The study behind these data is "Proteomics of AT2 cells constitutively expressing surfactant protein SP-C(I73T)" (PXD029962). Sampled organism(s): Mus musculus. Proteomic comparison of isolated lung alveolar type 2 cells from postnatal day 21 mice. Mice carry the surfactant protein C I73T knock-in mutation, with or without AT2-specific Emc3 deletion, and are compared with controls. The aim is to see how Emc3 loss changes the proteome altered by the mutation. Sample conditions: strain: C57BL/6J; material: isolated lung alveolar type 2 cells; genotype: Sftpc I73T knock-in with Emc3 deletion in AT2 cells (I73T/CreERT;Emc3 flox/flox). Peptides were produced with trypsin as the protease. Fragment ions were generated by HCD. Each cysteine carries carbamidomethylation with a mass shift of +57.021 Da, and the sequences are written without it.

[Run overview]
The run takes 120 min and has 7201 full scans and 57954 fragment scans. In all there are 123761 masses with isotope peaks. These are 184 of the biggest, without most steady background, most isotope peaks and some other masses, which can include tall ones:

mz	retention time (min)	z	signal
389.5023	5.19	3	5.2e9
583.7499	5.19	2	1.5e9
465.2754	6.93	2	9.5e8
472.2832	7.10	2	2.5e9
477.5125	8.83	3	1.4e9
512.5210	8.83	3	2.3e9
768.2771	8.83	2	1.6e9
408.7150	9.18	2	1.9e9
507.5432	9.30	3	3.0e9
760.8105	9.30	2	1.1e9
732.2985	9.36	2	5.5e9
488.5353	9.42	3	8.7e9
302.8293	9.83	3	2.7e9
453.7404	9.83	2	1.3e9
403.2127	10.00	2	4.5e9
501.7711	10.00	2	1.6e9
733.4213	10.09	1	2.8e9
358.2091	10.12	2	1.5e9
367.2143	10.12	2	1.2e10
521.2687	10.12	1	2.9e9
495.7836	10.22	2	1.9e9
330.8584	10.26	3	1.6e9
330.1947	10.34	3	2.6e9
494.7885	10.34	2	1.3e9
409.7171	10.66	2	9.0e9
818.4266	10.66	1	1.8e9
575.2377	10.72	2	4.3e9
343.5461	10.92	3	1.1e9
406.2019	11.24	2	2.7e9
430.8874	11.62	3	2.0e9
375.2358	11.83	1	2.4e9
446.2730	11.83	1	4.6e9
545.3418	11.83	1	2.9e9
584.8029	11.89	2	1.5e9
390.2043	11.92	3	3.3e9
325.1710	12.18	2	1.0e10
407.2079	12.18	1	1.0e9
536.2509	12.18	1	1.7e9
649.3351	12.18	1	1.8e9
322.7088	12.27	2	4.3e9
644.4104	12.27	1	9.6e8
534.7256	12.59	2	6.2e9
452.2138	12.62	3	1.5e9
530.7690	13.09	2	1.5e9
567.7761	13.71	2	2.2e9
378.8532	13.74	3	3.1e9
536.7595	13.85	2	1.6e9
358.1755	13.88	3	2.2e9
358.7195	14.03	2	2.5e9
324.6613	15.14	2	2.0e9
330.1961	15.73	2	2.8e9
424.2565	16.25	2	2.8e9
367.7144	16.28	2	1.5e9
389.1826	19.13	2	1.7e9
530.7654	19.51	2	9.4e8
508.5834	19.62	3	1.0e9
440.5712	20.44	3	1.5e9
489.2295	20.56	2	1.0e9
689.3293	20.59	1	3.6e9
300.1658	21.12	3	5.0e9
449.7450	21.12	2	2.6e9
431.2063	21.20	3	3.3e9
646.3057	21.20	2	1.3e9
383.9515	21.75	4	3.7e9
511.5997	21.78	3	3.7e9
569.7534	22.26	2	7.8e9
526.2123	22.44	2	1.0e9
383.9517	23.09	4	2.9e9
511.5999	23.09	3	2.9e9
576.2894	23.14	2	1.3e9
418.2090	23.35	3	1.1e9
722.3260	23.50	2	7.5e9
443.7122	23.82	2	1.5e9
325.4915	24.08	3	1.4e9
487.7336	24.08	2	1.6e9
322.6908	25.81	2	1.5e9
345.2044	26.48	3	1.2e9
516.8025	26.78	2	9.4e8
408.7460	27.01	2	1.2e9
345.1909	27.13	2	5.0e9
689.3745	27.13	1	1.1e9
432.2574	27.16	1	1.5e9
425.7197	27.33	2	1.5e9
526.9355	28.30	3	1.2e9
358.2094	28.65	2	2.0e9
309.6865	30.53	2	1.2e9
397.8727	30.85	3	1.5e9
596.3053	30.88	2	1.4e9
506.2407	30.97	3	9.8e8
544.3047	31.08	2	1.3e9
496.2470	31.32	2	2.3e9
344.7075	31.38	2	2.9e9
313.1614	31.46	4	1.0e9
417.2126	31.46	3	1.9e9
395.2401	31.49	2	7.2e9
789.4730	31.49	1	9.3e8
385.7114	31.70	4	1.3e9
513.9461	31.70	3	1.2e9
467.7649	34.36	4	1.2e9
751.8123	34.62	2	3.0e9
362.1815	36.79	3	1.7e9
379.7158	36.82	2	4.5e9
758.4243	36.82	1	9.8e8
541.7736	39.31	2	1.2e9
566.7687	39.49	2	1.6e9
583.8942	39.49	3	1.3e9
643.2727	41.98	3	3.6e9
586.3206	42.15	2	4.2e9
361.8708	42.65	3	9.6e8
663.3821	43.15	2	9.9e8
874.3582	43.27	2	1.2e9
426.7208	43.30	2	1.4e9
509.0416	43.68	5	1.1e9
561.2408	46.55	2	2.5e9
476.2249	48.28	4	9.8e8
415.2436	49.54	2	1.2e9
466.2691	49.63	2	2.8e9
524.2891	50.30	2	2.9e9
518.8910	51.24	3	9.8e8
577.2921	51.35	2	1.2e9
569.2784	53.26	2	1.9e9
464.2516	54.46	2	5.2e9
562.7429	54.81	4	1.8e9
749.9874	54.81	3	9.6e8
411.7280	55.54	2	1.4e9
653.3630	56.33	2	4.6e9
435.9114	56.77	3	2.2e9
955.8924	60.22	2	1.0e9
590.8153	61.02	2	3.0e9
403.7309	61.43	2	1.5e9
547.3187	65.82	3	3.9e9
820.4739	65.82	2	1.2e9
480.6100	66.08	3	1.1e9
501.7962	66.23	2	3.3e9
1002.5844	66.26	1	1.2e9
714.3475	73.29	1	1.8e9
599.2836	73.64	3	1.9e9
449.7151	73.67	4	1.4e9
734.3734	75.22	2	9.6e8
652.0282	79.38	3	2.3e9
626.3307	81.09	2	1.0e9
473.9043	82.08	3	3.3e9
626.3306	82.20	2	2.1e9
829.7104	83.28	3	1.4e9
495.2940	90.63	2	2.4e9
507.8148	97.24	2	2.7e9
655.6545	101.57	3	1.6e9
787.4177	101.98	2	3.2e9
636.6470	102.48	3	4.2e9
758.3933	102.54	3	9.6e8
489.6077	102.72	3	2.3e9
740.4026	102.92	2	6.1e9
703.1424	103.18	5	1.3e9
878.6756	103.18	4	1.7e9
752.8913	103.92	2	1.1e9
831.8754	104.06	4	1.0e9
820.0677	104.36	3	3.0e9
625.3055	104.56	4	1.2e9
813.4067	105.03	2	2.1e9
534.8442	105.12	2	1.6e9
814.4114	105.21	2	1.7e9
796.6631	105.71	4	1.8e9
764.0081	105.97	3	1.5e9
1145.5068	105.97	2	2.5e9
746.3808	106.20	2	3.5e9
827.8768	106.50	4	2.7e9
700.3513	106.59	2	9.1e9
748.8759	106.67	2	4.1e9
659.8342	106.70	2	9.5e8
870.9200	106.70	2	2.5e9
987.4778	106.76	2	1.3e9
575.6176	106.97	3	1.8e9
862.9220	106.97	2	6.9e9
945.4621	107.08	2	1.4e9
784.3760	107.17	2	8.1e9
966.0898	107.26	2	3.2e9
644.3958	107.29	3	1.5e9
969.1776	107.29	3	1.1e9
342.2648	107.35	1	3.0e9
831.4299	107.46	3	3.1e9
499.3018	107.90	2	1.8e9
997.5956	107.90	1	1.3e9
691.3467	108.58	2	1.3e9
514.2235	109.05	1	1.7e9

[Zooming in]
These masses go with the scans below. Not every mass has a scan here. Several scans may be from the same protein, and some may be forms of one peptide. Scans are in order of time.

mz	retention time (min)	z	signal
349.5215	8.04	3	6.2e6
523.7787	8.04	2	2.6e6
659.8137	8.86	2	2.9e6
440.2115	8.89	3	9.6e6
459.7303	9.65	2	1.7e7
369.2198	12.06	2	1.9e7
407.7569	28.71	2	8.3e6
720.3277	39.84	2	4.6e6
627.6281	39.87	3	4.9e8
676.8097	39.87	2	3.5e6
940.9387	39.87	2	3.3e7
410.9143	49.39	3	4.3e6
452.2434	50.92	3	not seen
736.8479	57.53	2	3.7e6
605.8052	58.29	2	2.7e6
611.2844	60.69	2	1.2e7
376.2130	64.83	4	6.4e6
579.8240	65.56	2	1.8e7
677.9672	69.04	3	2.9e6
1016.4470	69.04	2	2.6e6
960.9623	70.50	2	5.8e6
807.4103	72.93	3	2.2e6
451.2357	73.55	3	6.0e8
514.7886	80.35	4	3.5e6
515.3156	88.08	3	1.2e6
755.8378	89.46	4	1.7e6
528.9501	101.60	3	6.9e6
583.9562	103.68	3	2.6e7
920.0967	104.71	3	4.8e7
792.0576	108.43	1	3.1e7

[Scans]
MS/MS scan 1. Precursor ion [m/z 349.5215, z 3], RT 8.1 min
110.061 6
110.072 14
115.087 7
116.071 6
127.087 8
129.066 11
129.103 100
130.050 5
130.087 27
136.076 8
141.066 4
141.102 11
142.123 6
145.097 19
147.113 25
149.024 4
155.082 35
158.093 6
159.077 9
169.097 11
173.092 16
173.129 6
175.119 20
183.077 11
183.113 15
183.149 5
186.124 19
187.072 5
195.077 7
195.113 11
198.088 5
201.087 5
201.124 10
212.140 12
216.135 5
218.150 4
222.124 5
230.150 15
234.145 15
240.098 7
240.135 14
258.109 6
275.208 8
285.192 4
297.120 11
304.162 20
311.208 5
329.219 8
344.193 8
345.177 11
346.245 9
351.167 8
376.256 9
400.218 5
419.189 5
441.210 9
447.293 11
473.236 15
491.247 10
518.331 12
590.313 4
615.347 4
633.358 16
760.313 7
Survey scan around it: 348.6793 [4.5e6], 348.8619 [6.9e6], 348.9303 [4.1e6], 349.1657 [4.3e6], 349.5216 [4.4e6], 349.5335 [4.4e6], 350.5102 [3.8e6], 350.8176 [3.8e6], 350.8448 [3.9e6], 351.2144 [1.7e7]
Best match: EANVDAATKK
Posterior probability: 0.99
Fragment matches:
y1	147.113
y2	275.208
y3	376.256
y4	447.293
y5	518.331
y6	633.358
b2	201.087
y1-H2O	129.103
y1-NH3	130.087
y6-H2O	615.347
b2-H2O	183.077
b3-H2O	297.120
a2	173.092
internal DAA	258.109

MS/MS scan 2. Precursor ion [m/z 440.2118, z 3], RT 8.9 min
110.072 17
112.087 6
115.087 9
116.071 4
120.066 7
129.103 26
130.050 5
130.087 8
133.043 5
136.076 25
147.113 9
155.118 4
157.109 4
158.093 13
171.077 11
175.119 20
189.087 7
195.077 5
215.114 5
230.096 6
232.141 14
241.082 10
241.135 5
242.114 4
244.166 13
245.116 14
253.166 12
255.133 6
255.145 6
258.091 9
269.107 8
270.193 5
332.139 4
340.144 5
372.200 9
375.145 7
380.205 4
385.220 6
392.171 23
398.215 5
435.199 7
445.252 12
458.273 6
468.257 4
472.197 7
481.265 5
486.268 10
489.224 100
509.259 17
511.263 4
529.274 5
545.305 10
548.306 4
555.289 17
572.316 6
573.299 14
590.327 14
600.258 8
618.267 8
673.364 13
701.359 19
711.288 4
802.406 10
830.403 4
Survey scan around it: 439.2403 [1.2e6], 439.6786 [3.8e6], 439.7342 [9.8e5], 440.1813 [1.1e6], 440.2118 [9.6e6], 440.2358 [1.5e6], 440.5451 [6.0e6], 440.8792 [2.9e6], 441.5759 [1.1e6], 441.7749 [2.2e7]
Best match: IRDTSQEPCGR
Posterior probability: 0.99
Fragment matches:
y1	175.119
y2	232.141
y3	392.171
y4	489.224
y4²⁺	245.116
y5	618.267
b2	270.193
b3	385.220
b4	486.268
b5	573.299
b6	701.359
b7	830.403
y1-H2O	157.109
y1-NH3	158.093
y2-NH3	215.114
y3-NH3	375.145
y4-NH3	472.197
y5-H2O	600.258
b2-NH3	253.166
b4-H2O	468.257
b5-H2O	555.289
a4	458.273
a5	545.305
a6	673.364
a7	802.406
internal TS-H2O	171.077
internal TS	189.087
internal PC-CO	230.096
internal PC	258.091
imm. R-NH3	112.087
imm. C(cam)	133.043

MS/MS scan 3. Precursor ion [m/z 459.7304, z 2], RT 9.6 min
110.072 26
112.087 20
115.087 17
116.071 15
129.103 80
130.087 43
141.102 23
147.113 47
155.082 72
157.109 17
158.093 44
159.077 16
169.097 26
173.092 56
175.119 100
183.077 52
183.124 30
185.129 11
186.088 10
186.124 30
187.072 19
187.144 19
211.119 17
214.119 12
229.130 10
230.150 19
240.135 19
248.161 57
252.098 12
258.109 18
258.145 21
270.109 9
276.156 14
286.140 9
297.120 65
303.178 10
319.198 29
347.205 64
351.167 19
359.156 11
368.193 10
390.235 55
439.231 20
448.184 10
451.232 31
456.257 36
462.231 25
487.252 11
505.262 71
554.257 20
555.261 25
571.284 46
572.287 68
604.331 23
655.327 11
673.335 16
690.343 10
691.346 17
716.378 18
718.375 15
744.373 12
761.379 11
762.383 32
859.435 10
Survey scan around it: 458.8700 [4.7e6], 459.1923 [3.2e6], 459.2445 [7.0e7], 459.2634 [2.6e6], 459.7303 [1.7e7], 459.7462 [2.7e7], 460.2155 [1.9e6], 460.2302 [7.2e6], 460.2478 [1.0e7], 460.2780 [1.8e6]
Compared with scan 1, this peptide measures about 128.10 Da lighter. Recurring here: scan 1's y1. Shifted by that mass: that scan's y3 to 248.161 (y2 here), y4 to 319.198 (y3 here), y5 to 390.235 (y4 here), y6 to 505.262 (y5 here).
Best match: EANVDAATK
Posterior probability: 0.99
Fragment matches:
y1	147.113
y2	248.161
y3	319.198
y4	390.235
y5	505.262
y6	604.331
y7	718.375
y1-H2O	129.103
y1-NH3	130.087
y2-H2O	230.150
y5-H2O	487.252
b2-H2O	183.077
b3-H2O	297.120
a2	173.092
internal DAA	258.109
internal VDA	286.140
internal DAAT	359.156

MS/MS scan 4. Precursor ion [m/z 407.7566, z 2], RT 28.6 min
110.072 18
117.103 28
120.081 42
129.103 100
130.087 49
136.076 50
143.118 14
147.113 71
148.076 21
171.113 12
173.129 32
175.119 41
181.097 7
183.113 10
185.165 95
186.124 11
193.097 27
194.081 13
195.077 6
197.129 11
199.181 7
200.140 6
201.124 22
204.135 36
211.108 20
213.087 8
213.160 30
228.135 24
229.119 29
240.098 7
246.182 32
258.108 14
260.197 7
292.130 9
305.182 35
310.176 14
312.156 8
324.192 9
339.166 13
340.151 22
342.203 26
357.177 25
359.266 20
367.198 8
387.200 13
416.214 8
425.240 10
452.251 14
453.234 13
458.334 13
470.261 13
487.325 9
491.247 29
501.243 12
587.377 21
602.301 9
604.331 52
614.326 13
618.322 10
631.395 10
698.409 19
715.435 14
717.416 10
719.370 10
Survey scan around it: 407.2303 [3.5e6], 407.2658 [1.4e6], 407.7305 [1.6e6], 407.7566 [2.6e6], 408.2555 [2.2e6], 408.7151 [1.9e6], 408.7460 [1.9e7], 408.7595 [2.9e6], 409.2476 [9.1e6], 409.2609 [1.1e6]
Best match: VQEVLVK
Posterior probability: 0.99
Fragment matches:
y1	147.113
y2	246.182
y3	359.266
y4	458.334
y5	587.377
y6	715.435
b2	228.135
b3	357.177
y1-H2O	129.103
y1-NH3	130.087
y6-NH3	698.409
b2-NH3	211.108
b3-H2O	339.166
b3-NH3	340.151
a2	200.140
internal EVL-H2O	324.192
internal EVL	342.203
internal QEVL	470.261
Likely also present: VLLGETGK/2 at m/z 408.75, with y2 204.135, b2 213.160, y3 305.182, y5 491.247, y6 604.331, y7 717.416

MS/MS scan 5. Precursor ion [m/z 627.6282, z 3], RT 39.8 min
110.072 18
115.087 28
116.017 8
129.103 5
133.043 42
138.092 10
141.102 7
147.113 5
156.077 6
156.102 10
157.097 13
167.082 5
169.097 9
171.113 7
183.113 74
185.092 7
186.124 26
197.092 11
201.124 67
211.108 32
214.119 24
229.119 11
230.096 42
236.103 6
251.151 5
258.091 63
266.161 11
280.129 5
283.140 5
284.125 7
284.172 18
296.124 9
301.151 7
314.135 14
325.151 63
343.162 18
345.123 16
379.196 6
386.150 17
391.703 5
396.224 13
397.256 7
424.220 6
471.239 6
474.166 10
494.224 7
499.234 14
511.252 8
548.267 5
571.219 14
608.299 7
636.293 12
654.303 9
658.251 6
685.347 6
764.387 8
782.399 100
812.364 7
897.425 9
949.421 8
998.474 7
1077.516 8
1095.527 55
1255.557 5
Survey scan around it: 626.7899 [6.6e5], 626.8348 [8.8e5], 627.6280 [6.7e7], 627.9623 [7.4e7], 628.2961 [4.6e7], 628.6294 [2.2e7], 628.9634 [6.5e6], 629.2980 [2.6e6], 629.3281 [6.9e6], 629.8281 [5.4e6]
Best match: EVNVSPCPTDPCQLHK
Posterior probability: 0.99
Fragment matches:
y1	147.113
y2	284.172
y3	397.256
y5	685.347
y6	782.399
y6²⁺	391.703
y7	897.425
y8	998.474
y9	1095.527
y9²⁺	548.267
y10	1255.557
b2	229.119
b3	343.162
y1-H2O	129.103
y2-H2O	266.161
y9-H2O	1077.516
b2-H2O	211.108
b3-H2O	325.151
b4-H2O	424.220
b5-H2O	511.252
b6-H2O	608.299
a2	201.124
internal SP-CO	157.097
internal SP-H2O	167.082
internal SP	185.092
internal VN-CO	186.124
internal VN	214.119
internal PC-CO	230.096
internal LH	251.151
internal PC	258.091
internal NVS-H2O	283.140
internal PTD-H2O	296.124
internal NVS	301.151
internal PTD	314.135
internal SPC	345.123
internal PCQ	386.150
internal CPTD	474.166
internal PCQL	499.234
internal PCPTD	571.219
internal PCQLH	636.293
imm. H	110.072
imm. C(cam)	133.043

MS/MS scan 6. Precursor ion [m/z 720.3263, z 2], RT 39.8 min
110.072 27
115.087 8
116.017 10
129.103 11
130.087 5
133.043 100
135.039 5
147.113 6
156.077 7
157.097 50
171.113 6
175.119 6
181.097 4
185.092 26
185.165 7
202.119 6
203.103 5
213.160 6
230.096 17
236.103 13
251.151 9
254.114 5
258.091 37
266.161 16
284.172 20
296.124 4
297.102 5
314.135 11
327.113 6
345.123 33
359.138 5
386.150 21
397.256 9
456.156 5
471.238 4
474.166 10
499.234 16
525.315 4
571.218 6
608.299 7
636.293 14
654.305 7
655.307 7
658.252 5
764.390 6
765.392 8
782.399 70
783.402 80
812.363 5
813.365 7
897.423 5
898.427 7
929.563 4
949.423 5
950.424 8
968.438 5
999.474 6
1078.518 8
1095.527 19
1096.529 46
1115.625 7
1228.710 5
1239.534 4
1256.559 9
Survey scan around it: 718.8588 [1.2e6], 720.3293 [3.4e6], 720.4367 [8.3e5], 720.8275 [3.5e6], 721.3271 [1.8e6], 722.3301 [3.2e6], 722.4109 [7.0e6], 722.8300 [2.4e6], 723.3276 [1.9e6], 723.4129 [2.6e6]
Relative to scan 5, this peptide measures about 441.22 Da lighter. The two peak together, so the shorter may have broken off the longer in the ion source. Recurring here: scan 5's y1, y2, y3, y6, y7 and y9.
Best match: SPCPTDPCQLHK
Posterior probability: 0.99
Fragment matches:
y1	147.113
y2	284.172
y3	397.256
y4	525.315
y6	782.399
y7	897.423
y9	1095.527
b2	185.092
b3	345.123
b6	658.252
y1-H2O	129.103
y1-NH3	130.087
y2-H2O	266.161
b3-H2O	327.113
a2	157.097
internal PTD-H2O	296.124
internal PTD	314.135
internal CPT	359.138
internal PCQ	386.150
internal CPTD	474.166
internal PCQL	499.234
internal PCPTD	571.218
internal PCQLH	636.293
imm. H	110.072
imm. C(cam)	133.043

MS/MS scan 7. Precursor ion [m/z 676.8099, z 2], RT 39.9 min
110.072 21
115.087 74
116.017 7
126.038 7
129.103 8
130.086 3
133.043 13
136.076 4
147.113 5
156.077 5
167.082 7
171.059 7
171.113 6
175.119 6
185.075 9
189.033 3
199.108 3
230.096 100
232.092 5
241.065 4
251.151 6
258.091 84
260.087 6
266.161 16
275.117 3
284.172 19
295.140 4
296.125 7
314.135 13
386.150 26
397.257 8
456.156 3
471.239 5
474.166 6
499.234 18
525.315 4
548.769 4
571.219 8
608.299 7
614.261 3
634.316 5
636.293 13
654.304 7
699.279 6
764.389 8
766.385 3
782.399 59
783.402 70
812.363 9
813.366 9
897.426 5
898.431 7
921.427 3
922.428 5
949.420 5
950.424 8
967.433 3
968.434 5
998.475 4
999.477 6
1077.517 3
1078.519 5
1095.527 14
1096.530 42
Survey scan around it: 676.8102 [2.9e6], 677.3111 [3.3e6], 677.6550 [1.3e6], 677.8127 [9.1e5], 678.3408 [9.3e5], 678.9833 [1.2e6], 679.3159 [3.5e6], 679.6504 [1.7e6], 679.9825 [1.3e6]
Compared with scan 6, the neutral mass is about 87.03 Da lighter. The two peak together, so the shorter may have broken off the longer in the ion source. Shared peaks include that scan's y1, y2, y3, y4, y6, y7 and y9. Shifted by that mass: scan 6's b3 to 258.091 (b2 here), b6 to 571.219 (b5 here).
Best match: PCPTDPCQLHK
Posterior probability: 0.99
Fragment matches:
y1	147.113
y2	284.172
y3	397.257
y4	525.315
y6	782.399
y7	897.426
y8	998.475
y9	1095.527
b2	258.091
b5	571.219
y1-H2O	129.103
y1-NH3	130.086
y2-H2O	266.161
y9-H2O	1077.517
a2	230.096
internal PT-CO	171.113
internal PT	199.108
internal LH	251.151
internal PTD-H2O	296.125
internal PTD	314.135
internal PCQ	386.150
internal CPTD	474.166
internal PCQL	499.234
internal PCQLH	636.293
internal PTDPCQ	699.279
imm. H	110.072
imm. C(cam)	133.043

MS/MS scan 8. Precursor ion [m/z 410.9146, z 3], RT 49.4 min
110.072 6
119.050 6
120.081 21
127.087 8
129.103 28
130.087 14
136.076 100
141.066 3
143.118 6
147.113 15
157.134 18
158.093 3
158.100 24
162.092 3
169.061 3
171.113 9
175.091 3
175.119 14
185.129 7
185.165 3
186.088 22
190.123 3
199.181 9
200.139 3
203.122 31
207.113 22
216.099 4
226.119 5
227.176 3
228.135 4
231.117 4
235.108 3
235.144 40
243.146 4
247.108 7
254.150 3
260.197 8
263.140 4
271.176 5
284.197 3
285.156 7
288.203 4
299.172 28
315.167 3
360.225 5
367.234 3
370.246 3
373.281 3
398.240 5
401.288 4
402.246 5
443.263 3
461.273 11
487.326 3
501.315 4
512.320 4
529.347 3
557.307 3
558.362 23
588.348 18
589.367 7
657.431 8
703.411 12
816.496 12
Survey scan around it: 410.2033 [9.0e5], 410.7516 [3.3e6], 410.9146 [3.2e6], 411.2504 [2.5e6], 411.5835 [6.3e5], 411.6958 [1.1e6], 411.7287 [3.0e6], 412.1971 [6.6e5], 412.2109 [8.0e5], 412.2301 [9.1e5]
Best match: MVALLNKTNVK
Posterior probability: 0.99
Fragment matches:
y1	147.113
y3	360.225
y4	461.273
y5	589.367
y6	703.411
y7	816.496
y10³⁺	367.234
b2	231.117
y1-H2O	129.103
y1-NH3	130.087
y4-H2O	443.263
a2	203.122

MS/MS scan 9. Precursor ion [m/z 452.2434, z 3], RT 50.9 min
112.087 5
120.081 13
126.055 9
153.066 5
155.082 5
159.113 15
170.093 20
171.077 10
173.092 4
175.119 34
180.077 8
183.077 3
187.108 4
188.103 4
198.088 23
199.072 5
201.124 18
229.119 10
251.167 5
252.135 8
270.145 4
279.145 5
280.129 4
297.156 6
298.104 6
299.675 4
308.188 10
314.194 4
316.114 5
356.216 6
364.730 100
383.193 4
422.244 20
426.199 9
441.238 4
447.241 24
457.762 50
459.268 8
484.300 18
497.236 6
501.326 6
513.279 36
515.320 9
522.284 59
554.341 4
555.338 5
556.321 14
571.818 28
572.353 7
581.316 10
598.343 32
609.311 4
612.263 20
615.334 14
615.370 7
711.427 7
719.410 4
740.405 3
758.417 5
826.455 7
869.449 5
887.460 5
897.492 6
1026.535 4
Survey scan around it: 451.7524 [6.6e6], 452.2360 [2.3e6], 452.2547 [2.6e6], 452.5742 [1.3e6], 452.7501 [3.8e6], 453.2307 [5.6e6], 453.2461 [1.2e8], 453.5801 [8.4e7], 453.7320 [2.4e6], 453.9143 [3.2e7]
Best match: (-17.03)-QTVEADINGLRR
Posterior probability: 0.99
Fragment matches:
y1	175.119
y4	501.326
y4²⁺	251.167
y5	615.370
y5²⁺	308.188
y6²⁺	364.730
y7²⁺	422.244
y8²⁺	457.762
y9²⁺	522.284
y10²⁺	571.818
y2-NH3	314.194
y4-NH3	484.300
y5-NH3	598.343
y5-NH3²⁺	299.675
y6-NH3	711.427
y6-NH3²⁺	356.216
y7-NH3	826.455
y8-NH3	897.492
y9-NH3	1026.535
y9-H2O²⁺	513.279
internal TV	201.124
internal VE	229.119
internal EAD-H2O	298.104
internal EAD	316.114
imm. R-NH3	112.087

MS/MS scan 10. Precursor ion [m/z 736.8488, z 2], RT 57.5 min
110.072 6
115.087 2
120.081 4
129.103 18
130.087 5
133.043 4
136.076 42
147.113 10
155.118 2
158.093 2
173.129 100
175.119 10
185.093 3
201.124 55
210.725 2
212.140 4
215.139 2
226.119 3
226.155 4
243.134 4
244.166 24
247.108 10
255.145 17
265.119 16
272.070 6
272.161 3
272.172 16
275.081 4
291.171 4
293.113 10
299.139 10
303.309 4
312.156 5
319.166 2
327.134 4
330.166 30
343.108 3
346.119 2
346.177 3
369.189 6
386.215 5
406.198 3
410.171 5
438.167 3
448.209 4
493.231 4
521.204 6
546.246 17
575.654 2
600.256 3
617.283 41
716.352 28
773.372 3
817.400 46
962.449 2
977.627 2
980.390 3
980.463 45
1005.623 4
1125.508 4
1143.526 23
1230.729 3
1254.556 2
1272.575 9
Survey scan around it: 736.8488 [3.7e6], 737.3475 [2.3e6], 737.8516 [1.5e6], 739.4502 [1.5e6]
Best match: SLEYYTVACNPR
Posterior probability: 0.99
Fragment matches:
y1	175.119
y2	272.172
y3	386.215
y4	546.246
y5	617.283
y6	716.352
y7	817.400
y8	980.463
y9	1143.526
y10	1272.575
b2	201.124
b3	330.166
b4	493.231
y1-NH3	158.093
y2-NH3	255.145
y3-NH3	369.189
y5-NH3	600.256
y8-H2O	962.449
y9-H2O	1125.508
y10-H2O	1254.556
b3-H2O	312.156
a2	173.129
internal LE-CO	215.139
internal LE	243.134
internal YT-H2O	247.108
internal YT	265.119
internal TVA	272.161
internal CN	275.081
internal EY	293.113
internal YY-CO	299.139
internal YY	327.134
internal ACN	346.119
internal LEY	406.198
imm. C(cam)	133.043
imm. Y	136.076

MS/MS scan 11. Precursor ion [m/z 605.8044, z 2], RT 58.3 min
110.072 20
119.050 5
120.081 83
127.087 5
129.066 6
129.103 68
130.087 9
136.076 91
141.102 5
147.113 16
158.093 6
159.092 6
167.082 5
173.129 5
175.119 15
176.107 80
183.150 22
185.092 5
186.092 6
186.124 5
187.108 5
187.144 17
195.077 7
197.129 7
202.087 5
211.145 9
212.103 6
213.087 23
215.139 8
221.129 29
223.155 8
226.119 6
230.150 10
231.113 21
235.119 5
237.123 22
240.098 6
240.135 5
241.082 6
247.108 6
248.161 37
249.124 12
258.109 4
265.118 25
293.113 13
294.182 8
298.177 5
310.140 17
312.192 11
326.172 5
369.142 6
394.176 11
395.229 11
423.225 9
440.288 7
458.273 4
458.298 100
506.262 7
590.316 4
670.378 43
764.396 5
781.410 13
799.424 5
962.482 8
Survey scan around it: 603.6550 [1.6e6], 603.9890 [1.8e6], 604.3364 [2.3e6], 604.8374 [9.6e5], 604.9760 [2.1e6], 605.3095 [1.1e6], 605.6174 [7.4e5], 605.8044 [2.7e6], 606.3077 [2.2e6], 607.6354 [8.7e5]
Best match: FTYEPDPITK
Posterior probability: 0.99
Fragment matches:
y1	147.113
y2	248.161
y4	458.298
y6	670.378
y7	799.424
y8	962.482
b2	249.124
y1-H2O	129.103
y1-NH3	130.087
y2-H2O	230.150
y4-H2O	440.288
y7-H2O	781.410
b2-H2O	231.113
b3-H2O	394.176
a2	221.129
internal PI-CO	183.150
internal PD-CO	185.092
internal IT-CO	187.144
internal IT-H2O	197.129
internal PI	211.145
internal PD	213.087
internal IT	215.139
internal TY-CO	237.123
internal TY-H2O	247.108
internal TY	265.118
internal YE	293.113
internal PIT-H2O	294.182
internal PDP	310.140
internal PIT	312.192
internal DPI	326.172
internal PDPI	423.225
imm. F	120.081
imm. Y	136.076

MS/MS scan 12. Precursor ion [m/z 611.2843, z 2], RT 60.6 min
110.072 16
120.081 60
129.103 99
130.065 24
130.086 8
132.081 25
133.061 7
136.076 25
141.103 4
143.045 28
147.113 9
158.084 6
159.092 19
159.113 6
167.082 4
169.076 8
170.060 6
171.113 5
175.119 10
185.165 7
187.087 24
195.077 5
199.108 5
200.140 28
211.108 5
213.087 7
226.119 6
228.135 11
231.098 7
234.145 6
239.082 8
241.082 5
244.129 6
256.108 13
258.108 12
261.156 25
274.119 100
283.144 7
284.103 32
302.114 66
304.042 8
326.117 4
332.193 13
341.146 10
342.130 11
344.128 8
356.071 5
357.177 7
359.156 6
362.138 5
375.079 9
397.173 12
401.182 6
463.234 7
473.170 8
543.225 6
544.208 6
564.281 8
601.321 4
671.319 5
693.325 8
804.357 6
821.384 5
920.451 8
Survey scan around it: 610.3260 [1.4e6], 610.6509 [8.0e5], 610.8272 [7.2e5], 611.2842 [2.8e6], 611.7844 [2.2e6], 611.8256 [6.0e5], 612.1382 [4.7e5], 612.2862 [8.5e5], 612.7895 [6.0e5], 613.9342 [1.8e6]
Best match: DWVQETMAKN
Posterior probability: 0.99
Fragment matches:
y1	133.061
y2	261.156
y3	332.193
y4	463.234
y5	564.281
y6	693.325
y7	821.384
y8	920.451
b2	302.114
b3	401.182
y2-NH3	244.129
y7-NH3	804.357
b2-H2O	284.103
a2	274.119
internal QET-H2O	341.146
internal ETM-H2O	344.128
internal VQE	357.177
internal QET	359.156
internal ETM	362.138
imm. W	159.092

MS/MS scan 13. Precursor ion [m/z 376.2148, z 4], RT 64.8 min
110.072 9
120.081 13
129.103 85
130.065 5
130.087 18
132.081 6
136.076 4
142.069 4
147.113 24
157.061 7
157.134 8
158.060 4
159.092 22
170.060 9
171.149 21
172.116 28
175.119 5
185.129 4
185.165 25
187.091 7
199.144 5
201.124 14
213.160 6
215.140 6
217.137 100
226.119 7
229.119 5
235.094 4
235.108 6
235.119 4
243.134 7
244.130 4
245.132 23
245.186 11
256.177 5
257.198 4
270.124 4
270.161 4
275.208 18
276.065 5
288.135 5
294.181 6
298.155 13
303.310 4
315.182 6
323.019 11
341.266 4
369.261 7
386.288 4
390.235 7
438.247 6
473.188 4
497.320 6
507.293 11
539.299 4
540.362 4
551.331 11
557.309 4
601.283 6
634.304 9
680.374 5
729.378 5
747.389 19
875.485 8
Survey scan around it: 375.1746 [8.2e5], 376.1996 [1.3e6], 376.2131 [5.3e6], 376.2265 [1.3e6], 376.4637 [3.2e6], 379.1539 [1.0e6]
Best match: LVVEWKLEDDKK
Posterior probability: 0.99
Fragment matches:
y1	147.113
y2	275.208
y3	390.235
y5	634.304
y6	747.389
y7	875.485
y7²⁺	438.247
b2	213.160
y1-H2O	129.103
y1-NH3	130.087
y2-H2O	257.198
y4-H2O²⁺	244.130
y6-H2O	729.378
a2	185.165
internal LEDD	473.188
internal EWKL	557.309
imm. W	159.092

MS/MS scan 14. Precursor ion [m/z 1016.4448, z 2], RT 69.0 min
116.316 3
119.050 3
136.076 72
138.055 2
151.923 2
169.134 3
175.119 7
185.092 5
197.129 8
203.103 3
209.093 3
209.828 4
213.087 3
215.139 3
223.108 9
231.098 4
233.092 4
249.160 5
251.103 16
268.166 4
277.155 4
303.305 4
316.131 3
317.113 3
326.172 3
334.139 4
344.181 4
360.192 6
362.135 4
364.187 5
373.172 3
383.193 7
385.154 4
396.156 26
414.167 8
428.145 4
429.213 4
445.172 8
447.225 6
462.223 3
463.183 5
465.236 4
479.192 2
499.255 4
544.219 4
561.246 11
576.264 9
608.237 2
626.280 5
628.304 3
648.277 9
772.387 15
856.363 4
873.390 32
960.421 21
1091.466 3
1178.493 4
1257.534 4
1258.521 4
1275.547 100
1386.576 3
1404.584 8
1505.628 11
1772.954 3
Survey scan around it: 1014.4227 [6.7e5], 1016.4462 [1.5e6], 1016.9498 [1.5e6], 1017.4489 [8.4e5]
Best match: YSYLTEPSMSPQSPCER
Posterior probability: 0.99
Fragment matches:
y1	175.119
y4	561.246
y5	648.277
y7	873.390
y8	960.421
y9	1091.466
y10	1178.493
y11	1275.547
y12	1404.584
y13	1505.628
b2	251.103
b3	414.167
b5	628.304
y4-NH3	544.219
y7-NH3	856.363
y11-H2O	1257.534
y11-NH3	1258.521
y12-H2O	1386.576
b2-H2O	233.092
b3-H2O	396.156
a2	223.108
internal PS	185.092
internal LT-H2O	197.129
internal TE-CO	203.103
internal TE-H2O	213.087
internal LT	215.139
internal TE	231.098
internal YL-CO	249.160
internal YL	277.155
internal PSM	316.131
internal LTE-H2O	326.172
internal LTE	344.181
internal SYL	364.187
internal SYLT	465.236
imm. Y	136.076

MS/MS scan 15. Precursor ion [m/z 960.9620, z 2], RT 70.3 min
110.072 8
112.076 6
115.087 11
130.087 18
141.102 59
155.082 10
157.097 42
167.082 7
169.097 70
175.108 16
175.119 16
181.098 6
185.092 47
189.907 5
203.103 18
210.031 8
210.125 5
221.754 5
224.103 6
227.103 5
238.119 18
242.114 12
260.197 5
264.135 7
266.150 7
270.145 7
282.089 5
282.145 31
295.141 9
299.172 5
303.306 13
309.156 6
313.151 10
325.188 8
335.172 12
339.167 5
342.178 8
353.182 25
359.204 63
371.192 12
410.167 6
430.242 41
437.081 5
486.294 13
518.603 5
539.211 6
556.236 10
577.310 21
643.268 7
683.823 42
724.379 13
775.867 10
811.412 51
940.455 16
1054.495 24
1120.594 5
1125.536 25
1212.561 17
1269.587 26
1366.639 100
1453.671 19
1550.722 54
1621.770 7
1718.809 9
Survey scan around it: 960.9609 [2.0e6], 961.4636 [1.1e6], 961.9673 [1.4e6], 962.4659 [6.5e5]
Best match: TTPAPSPGSANESFFAPSR
Posterior probability: 0.99
Fragment matches:
y1	175.119
y3	359.204
y4	430.242
y5	577.310
y6	724.379
y7	811.412
y8	940.455
y9	1054.495
y10	1125.536
y11	1212.561
y12	1269.587
y13	1366.639
y13²⁺	683.823
y14	1453.671
y15	1550.722
y15²⁺	775.867
y16	1621.770
y17	1718.809
b2	203.103
b4	371.192
y3-NH3	342.178
b2-H2O	185.092
b3-H2O	282.145
b4-H2O	353.182
a2	175.108
internal PA-CO	141.102
internal PG	155.082
internal PA	169.097
internal SPG-H2O	224.103
internal SPG	242.114
internal PAP	266.150
internal TPA	270.145
internal PGSA	313.151
internal PSPG	339.167
internal PGSANE	556.236

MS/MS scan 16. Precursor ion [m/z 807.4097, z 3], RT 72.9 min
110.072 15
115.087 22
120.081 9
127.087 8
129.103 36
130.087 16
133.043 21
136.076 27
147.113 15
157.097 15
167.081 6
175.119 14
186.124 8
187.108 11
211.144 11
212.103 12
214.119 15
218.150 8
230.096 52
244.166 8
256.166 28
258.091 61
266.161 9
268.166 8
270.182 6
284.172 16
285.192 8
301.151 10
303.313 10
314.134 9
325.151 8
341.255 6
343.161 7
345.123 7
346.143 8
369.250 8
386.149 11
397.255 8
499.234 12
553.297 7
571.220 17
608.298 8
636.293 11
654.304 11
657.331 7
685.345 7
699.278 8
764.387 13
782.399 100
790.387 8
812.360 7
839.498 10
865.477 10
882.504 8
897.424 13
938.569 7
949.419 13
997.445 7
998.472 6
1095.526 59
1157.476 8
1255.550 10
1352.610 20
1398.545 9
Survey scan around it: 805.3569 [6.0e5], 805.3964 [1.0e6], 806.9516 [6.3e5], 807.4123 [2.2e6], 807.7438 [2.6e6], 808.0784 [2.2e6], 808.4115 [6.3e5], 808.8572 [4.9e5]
Compared with scan 5, the neutral mass is about 539.34 Da heavier. Shared peaks include scan 5's y2, y3, y5, y6, y7, y8, y9 and y10. Moved by the same mass: that scan's b3 to 882.504 (b8 here).
Best match: VGVIK(+43.01)EVNVSPCPTDPCQLHK
Posterior probability: 0.75
Fragment matches:
y1	147.113
y2	284.172
y3	397.255
y5	685.345
y6	782.399
y7	897.424
y8	998.472
y9	1095.526
y10	1255.550
y11	1352.610
b2	157.097
b3	256.166
b4	369.250
b8	882.504
y1-NH3	130.087
y2-H2O	266.161
b8-NH3	865.477
a2	129.103
a4	341.255
internal VN-CO	186.124
internal VS	187.108
internal VN	214.119
internal PC-CO	230.096
internal PC	258.091
internal GVI	270.182
internal IK(+43.01)	285.192
internal K(+43.01)E	301.151
internal PTD	314.134
internal EVN-H2O	325.151
internal EVN	343.161
internal SPC	345.123
internal PCQ	386.149
internal PCQL	499.234
internal PCPTD	571.220
internal PCQLH	636.293
internal PTDPCQ	699.278
imm. H	110.072
imm. C(cam)	133.043

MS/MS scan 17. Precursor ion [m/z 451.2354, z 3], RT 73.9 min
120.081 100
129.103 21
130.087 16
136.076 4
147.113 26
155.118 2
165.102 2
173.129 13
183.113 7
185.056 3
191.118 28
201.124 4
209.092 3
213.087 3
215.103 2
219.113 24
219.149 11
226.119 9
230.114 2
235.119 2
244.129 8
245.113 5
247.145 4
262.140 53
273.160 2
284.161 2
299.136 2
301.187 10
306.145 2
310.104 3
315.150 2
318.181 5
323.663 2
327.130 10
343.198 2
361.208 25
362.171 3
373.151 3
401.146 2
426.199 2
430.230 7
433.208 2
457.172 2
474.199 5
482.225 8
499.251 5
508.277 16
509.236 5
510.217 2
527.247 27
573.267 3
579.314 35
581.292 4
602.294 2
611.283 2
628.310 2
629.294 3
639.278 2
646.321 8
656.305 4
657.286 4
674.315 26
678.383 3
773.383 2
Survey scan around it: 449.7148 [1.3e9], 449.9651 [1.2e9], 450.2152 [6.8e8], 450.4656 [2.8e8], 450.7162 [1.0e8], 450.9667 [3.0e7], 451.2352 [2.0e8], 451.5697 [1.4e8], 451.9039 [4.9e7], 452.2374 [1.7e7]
Best match: TVMENVVAFVDK
Posterior probability: 0.75
Fragment matches:
y1	147.113
y2	262.140
y3	361.208
y4	508.277
y5	579.314
y6	678.383
b2	201.124
b6	674.315
b7	773.383
y1-H2O	129.103
y1-NH3	130.087
y2-H2O	244.129
y2-NH3	245.113
y3-H2O	343.198
b2-H2O	183.113
b6-H2O	656.305
b6-NH3	657.286
a2	173.129
a6	646.321
internal AF-CO	191.118
internal VD	215.103
internal AF	219.113
internal FV-CO	219.149
internal FV	247.145
internal VAF	318.181
internal FVD	362.171
internal AFVD	433.208
internal VMEN	474.199
imm. F	120.081

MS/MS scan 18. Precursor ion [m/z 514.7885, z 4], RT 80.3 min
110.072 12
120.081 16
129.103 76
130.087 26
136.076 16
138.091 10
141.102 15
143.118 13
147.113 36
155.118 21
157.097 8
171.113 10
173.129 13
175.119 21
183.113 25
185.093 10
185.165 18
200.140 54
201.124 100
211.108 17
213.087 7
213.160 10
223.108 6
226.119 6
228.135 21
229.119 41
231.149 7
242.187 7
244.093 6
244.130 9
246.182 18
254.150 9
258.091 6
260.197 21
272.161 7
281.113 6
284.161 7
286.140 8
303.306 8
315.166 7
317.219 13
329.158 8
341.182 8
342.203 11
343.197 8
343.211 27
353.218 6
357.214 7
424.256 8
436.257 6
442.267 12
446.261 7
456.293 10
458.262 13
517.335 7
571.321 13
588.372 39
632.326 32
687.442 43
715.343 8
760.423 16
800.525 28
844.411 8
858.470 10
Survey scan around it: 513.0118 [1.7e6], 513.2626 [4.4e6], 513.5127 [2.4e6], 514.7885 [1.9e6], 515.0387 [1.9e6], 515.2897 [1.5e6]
Best match: NLSPDKINLSTLKGEGELK
Posterior probability: 0.90
Fragment matches:
y1	147.113
y2	260.197
y4	446.261
y6	632.326
y7	760.423
b2	228.135
b3	315.166
y1-H2O	129.103
y1-NH3	130.087
y2-H2O	242.187
b2-NH3	211.108
a2	200.140
internal GEG	244.093
internal PDK	341.182
internal DKI	357.214

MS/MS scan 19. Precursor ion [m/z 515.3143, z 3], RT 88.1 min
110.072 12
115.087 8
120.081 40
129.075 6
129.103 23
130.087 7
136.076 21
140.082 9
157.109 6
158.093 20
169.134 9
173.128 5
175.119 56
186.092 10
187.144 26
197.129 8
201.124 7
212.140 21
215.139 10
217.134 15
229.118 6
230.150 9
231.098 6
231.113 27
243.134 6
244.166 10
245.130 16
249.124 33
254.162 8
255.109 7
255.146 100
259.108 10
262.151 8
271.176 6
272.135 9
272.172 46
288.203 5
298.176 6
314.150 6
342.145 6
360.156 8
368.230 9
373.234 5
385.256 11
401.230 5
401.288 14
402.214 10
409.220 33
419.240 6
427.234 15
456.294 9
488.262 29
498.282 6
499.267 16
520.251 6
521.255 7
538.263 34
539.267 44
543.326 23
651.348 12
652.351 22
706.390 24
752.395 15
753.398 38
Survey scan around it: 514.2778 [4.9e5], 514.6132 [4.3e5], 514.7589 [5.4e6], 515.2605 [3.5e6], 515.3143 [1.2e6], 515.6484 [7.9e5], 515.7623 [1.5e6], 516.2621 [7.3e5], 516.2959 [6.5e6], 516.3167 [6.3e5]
Best match: IKIPVTSVYSAPLR
Posterior probability: 0.90
Fragment matches:
y1	175.119
y2	288.203
y3	385.256
y4	456.294
y5	543.326
y6	706.390
y1-H2O	157.109
y1-NH3	158.093
y2-NH3	271.176
y3-NH3	368.230
y9-H2O²⁺	488.262
b3-H2O²⁺	169.134
internal PVT	298.176
imm. Y	136.076
Likely also present: EFTLEFSR/2 at m/z 514.76, with y2 262.151, y3 409.220, y4 538.263, y5 651.348, y6 752.395

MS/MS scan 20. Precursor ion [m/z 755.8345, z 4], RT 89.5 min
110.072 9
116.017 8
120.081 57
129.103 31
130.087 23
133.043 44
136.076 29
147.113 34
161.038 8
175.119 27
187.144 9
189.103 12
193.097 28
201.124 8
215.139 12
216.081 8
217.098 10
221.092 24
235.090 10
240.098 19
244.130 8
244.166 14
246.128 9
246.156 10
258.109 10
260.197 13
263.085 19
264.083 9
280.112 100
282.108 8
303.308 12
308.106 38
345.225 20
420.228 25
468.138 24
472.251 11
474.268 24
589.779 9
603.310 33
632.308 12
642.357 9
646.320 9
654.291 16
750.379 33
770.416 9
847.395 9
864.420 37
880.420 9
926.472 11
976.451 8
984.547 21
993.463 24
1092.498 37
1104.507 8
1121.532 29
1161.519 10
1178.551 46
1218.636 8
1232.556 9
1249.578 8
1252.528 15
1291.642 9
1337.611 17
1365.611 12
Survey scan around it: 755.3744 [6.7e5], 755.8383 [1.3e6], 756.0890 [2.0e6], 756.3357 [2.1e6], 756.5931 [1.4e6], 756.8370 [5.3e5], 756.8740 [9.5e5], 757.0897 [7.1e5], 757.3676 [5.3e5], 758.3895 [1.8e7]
Best match: CFCMTDDRVDKTLEQQENFEEVAR
Posterior probability: 0.99
Fragment matches:
y1	175.119
y2	246.156
y3	345.225
y4	474.268
y5	603.310
y6	750.379
y7	864.420
y8	993.463
y9	1121.532
y10	1249.578
b2	308.106
b3	468.138
y7-NH3	847.395
y9-NH3	1104.507
y10-NH3	1232.556
a1	133.043
a2	280.112
internal TL-CO	187.144
internal TL	215.139
internal EQ-H2O	240.098
internal DK	244.130
internal EQ	258.109
imm. F	120.081

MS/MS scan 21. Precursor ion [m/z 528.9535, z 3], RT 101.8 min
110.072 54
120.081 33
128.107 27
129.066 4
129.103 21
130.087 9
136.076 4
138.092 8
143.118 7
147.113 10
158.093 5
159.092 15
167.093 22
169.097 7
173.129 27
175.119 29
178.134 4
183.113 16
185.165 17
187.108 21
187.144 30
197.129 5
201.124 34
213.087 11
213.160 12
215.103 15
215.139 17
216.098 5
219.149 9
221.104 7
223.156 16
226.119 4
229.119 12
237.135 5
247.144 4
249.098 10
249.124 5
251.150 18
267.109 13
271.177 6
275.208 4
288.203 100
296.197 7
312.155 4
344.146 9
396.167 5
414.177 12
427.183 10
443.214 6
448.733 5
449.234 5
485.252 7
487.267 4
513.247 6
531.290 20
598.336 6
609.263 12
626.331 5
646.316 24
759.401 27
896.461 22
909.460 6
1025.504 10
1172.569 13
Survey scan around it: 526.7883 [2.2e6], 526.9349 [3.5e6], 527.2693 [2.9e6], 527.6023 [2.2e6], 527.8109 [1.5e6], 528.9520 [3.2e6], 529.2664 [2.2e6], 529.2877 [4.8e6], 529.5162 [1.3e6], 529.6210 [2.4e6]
Best match: VTLVFEHIDQDLR
Posterior probability: 0.99
Fragment matches:
y1	175.119
y2	288.203
y4	531.290
y5	646.316
y6	759.401
y7	896.461
y7²⁺	448.733
y8	1025.504
y9	1172.569
b2	201.124
y1-NH3	158.093
y2-NH3	271.177
b2-H2O	183.113
b3-H2O	296.197
a2	173.129
internal LV-CO	185.165
internal TL-CO	187.144
internal TL-H2O	197.129
internal LV	213.160
internal TL	215.139
internal VF-CO	219.149
internal HI-CO	223.156
internal ID	229.119
internal VF	247.144
internal EH-H2O	249.098
internal HI	251.150
internal EH	267.109
internal FEH-H2O	396.167
internal FEH	414.177
internal VFEH	513.247
imm. H	110.072
imm. F	120.081
y7²⁺ 13C	449.234

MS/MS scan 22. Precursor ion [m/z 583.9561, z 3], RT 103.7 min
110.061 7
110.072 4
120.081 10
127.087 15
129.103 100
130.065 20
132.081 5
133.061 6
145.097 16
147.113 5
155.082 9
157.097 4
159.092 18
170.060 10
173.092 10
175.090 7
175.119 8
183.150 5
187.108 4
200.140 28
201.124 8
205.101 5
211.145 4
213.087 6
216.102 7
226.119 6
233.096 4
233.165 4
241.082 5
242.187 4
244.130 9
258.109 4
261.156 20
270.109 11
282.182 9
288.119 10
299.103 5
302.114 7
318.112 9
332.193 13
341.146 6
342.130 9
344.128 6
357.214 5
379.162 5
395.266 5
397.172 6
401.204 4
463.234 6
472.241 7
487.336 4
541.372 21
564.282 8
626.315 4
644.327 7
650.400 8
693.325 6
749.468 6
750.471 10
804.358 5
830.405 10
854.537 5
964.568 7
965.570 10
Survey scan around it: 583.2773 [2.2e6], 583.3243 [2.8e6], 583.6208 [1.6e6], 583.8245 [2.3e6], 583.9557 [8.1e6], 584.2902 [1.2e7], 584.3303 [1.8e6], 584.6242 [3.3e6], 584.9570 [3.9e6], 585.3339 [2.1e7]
Compared with scan 12, the neutral mass is about 528.29 Da heavier. Recurring here: that scan's y1, y2, y3, y4, y5 and y6. Shifted by that mass: scan 12's b2 to 830.405 (b7 here).
Best match: ATDLKDWVQETMAKN
Posterior probability: 0.99
Fragment matches:
y1	133.061
y2	261.156
y3	332.193
y4	463.234
y5	564.282
y6	693.325
b2	173.092
b3	288.119
b4	401.204
b6	644.327
b7	830.405
y2-NH3	244.130
y7-NH3	804.358
b2-H2O	155.082
b3-H2O	270.109
b6-H2O	626.315
a2	145.097
internal DLK	357.214
internal DLKD	472.241
imm. W	159.092

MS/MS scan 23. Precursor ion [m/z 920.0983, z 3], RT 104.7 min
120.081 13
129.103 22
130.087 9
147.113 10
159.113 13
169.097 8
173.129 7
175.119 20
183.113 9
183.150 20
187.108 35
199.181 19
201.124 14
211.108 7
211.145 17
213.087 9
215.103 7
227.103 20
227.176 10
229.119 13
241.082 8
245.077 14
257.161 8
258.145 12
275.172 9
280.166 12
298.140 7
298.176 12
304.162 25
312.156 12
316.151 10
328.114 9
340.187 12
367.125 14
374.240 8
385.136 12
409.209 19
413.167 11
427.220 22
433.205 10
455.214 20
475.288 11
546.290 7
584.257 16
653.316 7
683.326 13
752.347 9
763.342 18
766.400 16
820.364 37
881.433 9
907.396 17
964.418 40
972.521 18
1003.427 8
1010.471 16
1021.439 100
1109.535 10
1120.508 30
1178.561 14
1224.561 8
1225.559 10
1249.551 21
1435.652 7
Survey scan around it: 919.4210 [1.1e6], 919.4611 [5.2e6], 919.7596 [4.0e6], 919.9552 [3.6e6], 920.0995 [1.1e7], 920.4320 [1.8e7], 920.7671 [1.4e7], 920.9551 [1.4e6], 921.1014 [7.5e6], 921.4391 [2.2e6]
Best match: DVPLSEPEIDEVSVEVGGSGGCLEER
Posterior probability: 0.98
Fragment matches:
y1	175.119
y2	304.162
y3	433.205
y4	546.290
y6	763.342
y7	820.364
y8	907.396
y9	964.418
y10	1021.439
y11	1120.508
y12	1249.551
y14	1435.652
b2	215.103
b3	312.156
b11	1224.561
y10-H2O	1003.427
a2	187.108
internal LS-CO	173.129
internal LS-H2O	183.113
internal PL-CO	183.150
internal LS	201.124
internal PL	211.145
internal EP	227.103
internal ID	229.119
internal DE	245.077
internal PLS-H2O	280.166
internal EVS-H2O	298.140
internal PLS	298.176
internal EVS	316.151
internal PEI	340.187
internal PLSE	427.220
internal PEID	455.214
internal PEIDE	584.257
internal PLSEPE	653.316
internal PEIDEV	683.326
b11 13C	1225.559

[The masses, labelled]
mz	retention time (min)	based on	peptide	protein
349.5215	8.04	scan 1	EANVDAATKK	Ank3
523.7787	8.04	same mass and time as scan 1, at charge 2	EANVDAATKK	Ank3
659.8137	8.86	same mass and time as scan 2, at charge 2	IRDTSQEPCGR	Ank3
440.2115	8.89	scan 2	IRDTSQEPCGR	Ank3
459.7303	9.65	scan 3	EANVDAATK	Ank3
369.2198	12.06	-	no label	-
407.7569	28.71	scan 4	VQEVLVK	Ank3
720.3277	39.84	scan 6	SPCPTDPCQLHK	Npc2
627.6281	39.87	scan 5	EVNVSPCPTDPCQLHK	Npc2
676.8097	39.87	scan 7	PCPTDPCQLHK	Npc2
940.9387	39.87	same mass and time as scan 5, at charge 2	EVNVSPCPTDPCQLHK	Npc2
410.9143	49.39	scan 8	MVALLNKTNVK	Ctnnb1
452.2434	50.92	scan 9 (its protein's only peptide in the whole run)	(-17.03)-QTVEADINGLRR	Krt12 (or a close relative), a contaminant (rests on one peptide)
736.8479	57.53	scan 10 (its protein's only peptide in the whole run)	SLEYYTVACNPR	Ear2 (rests on one peptide)
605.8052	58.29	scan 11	FTYEPDPITK	Stat1
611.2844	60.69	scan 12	DWVQETMAKN	Hp
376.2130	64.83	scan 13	LVVEWKLEDDKK	Npc2
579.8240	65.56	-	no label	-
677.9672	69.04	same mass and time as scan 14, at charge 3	YSYLTEPSMSPQSPCER	Ank3
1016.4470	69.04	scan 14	YSYLTEPSMSPQSPCER	Ank3
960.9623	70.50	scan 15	TTPAPSPGSANESFFAPSR	Mid1ip1
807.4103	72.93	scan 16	VGVIK(+43.01)EVNVSPCPTDPCQLHK (uncertain)	Npc2, if the peptide is right
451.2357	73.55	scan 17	TVMENVVAFVDK (uncertain)	-
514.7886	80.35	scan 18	NLSPDKINLSTLKGEGELK	Bltp3b
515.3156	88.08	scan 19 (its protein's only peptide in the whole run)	IKIPVTSVYSAPLR	Samd9l (rests on one peptide)
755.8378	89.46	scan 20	CFCMTDDRVDKTLEQQENFEEVAR	Ank3
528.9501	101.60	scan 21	VTLVFEHIDQDLR	Cdk4
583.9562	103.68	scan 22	ATDLKDWVQETMAKN	Hp
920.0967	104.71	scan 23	DVPLSEPEIDEVSVEVGGSGGCLEER	Mid1ip1
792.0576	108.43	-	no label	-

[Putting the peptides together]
- Scans 1, 2, 3, 4, 14 and 20: 6 peptides of Ankyrin-3 (Ank3, G5E8K5). These scans cover residues 80-89, 866-872, 1331-1354, 1402-1412 and 1461-1477 of its 1961 residues.
- Scans 5, 6, 7 and 13: 4 peptides of NPC intracellular cholesterol transporter 2 (Npc2, Q9Z0J0). These scans cover residues 36-51 and 124-135 of its 149 residues. Scan 16 may belong here too.
- Scans 12 and 22: 2 peptides of Haptoglobin (Hp, Q61646). These scans cover residues 333-347 of its 347 residues.
- Scans 15 and 23: 2 peptides of Mid1-interacting protein 1 (Mid1ip1, Q9CQ20). These scans cover residues 40-84 of its 182 residues.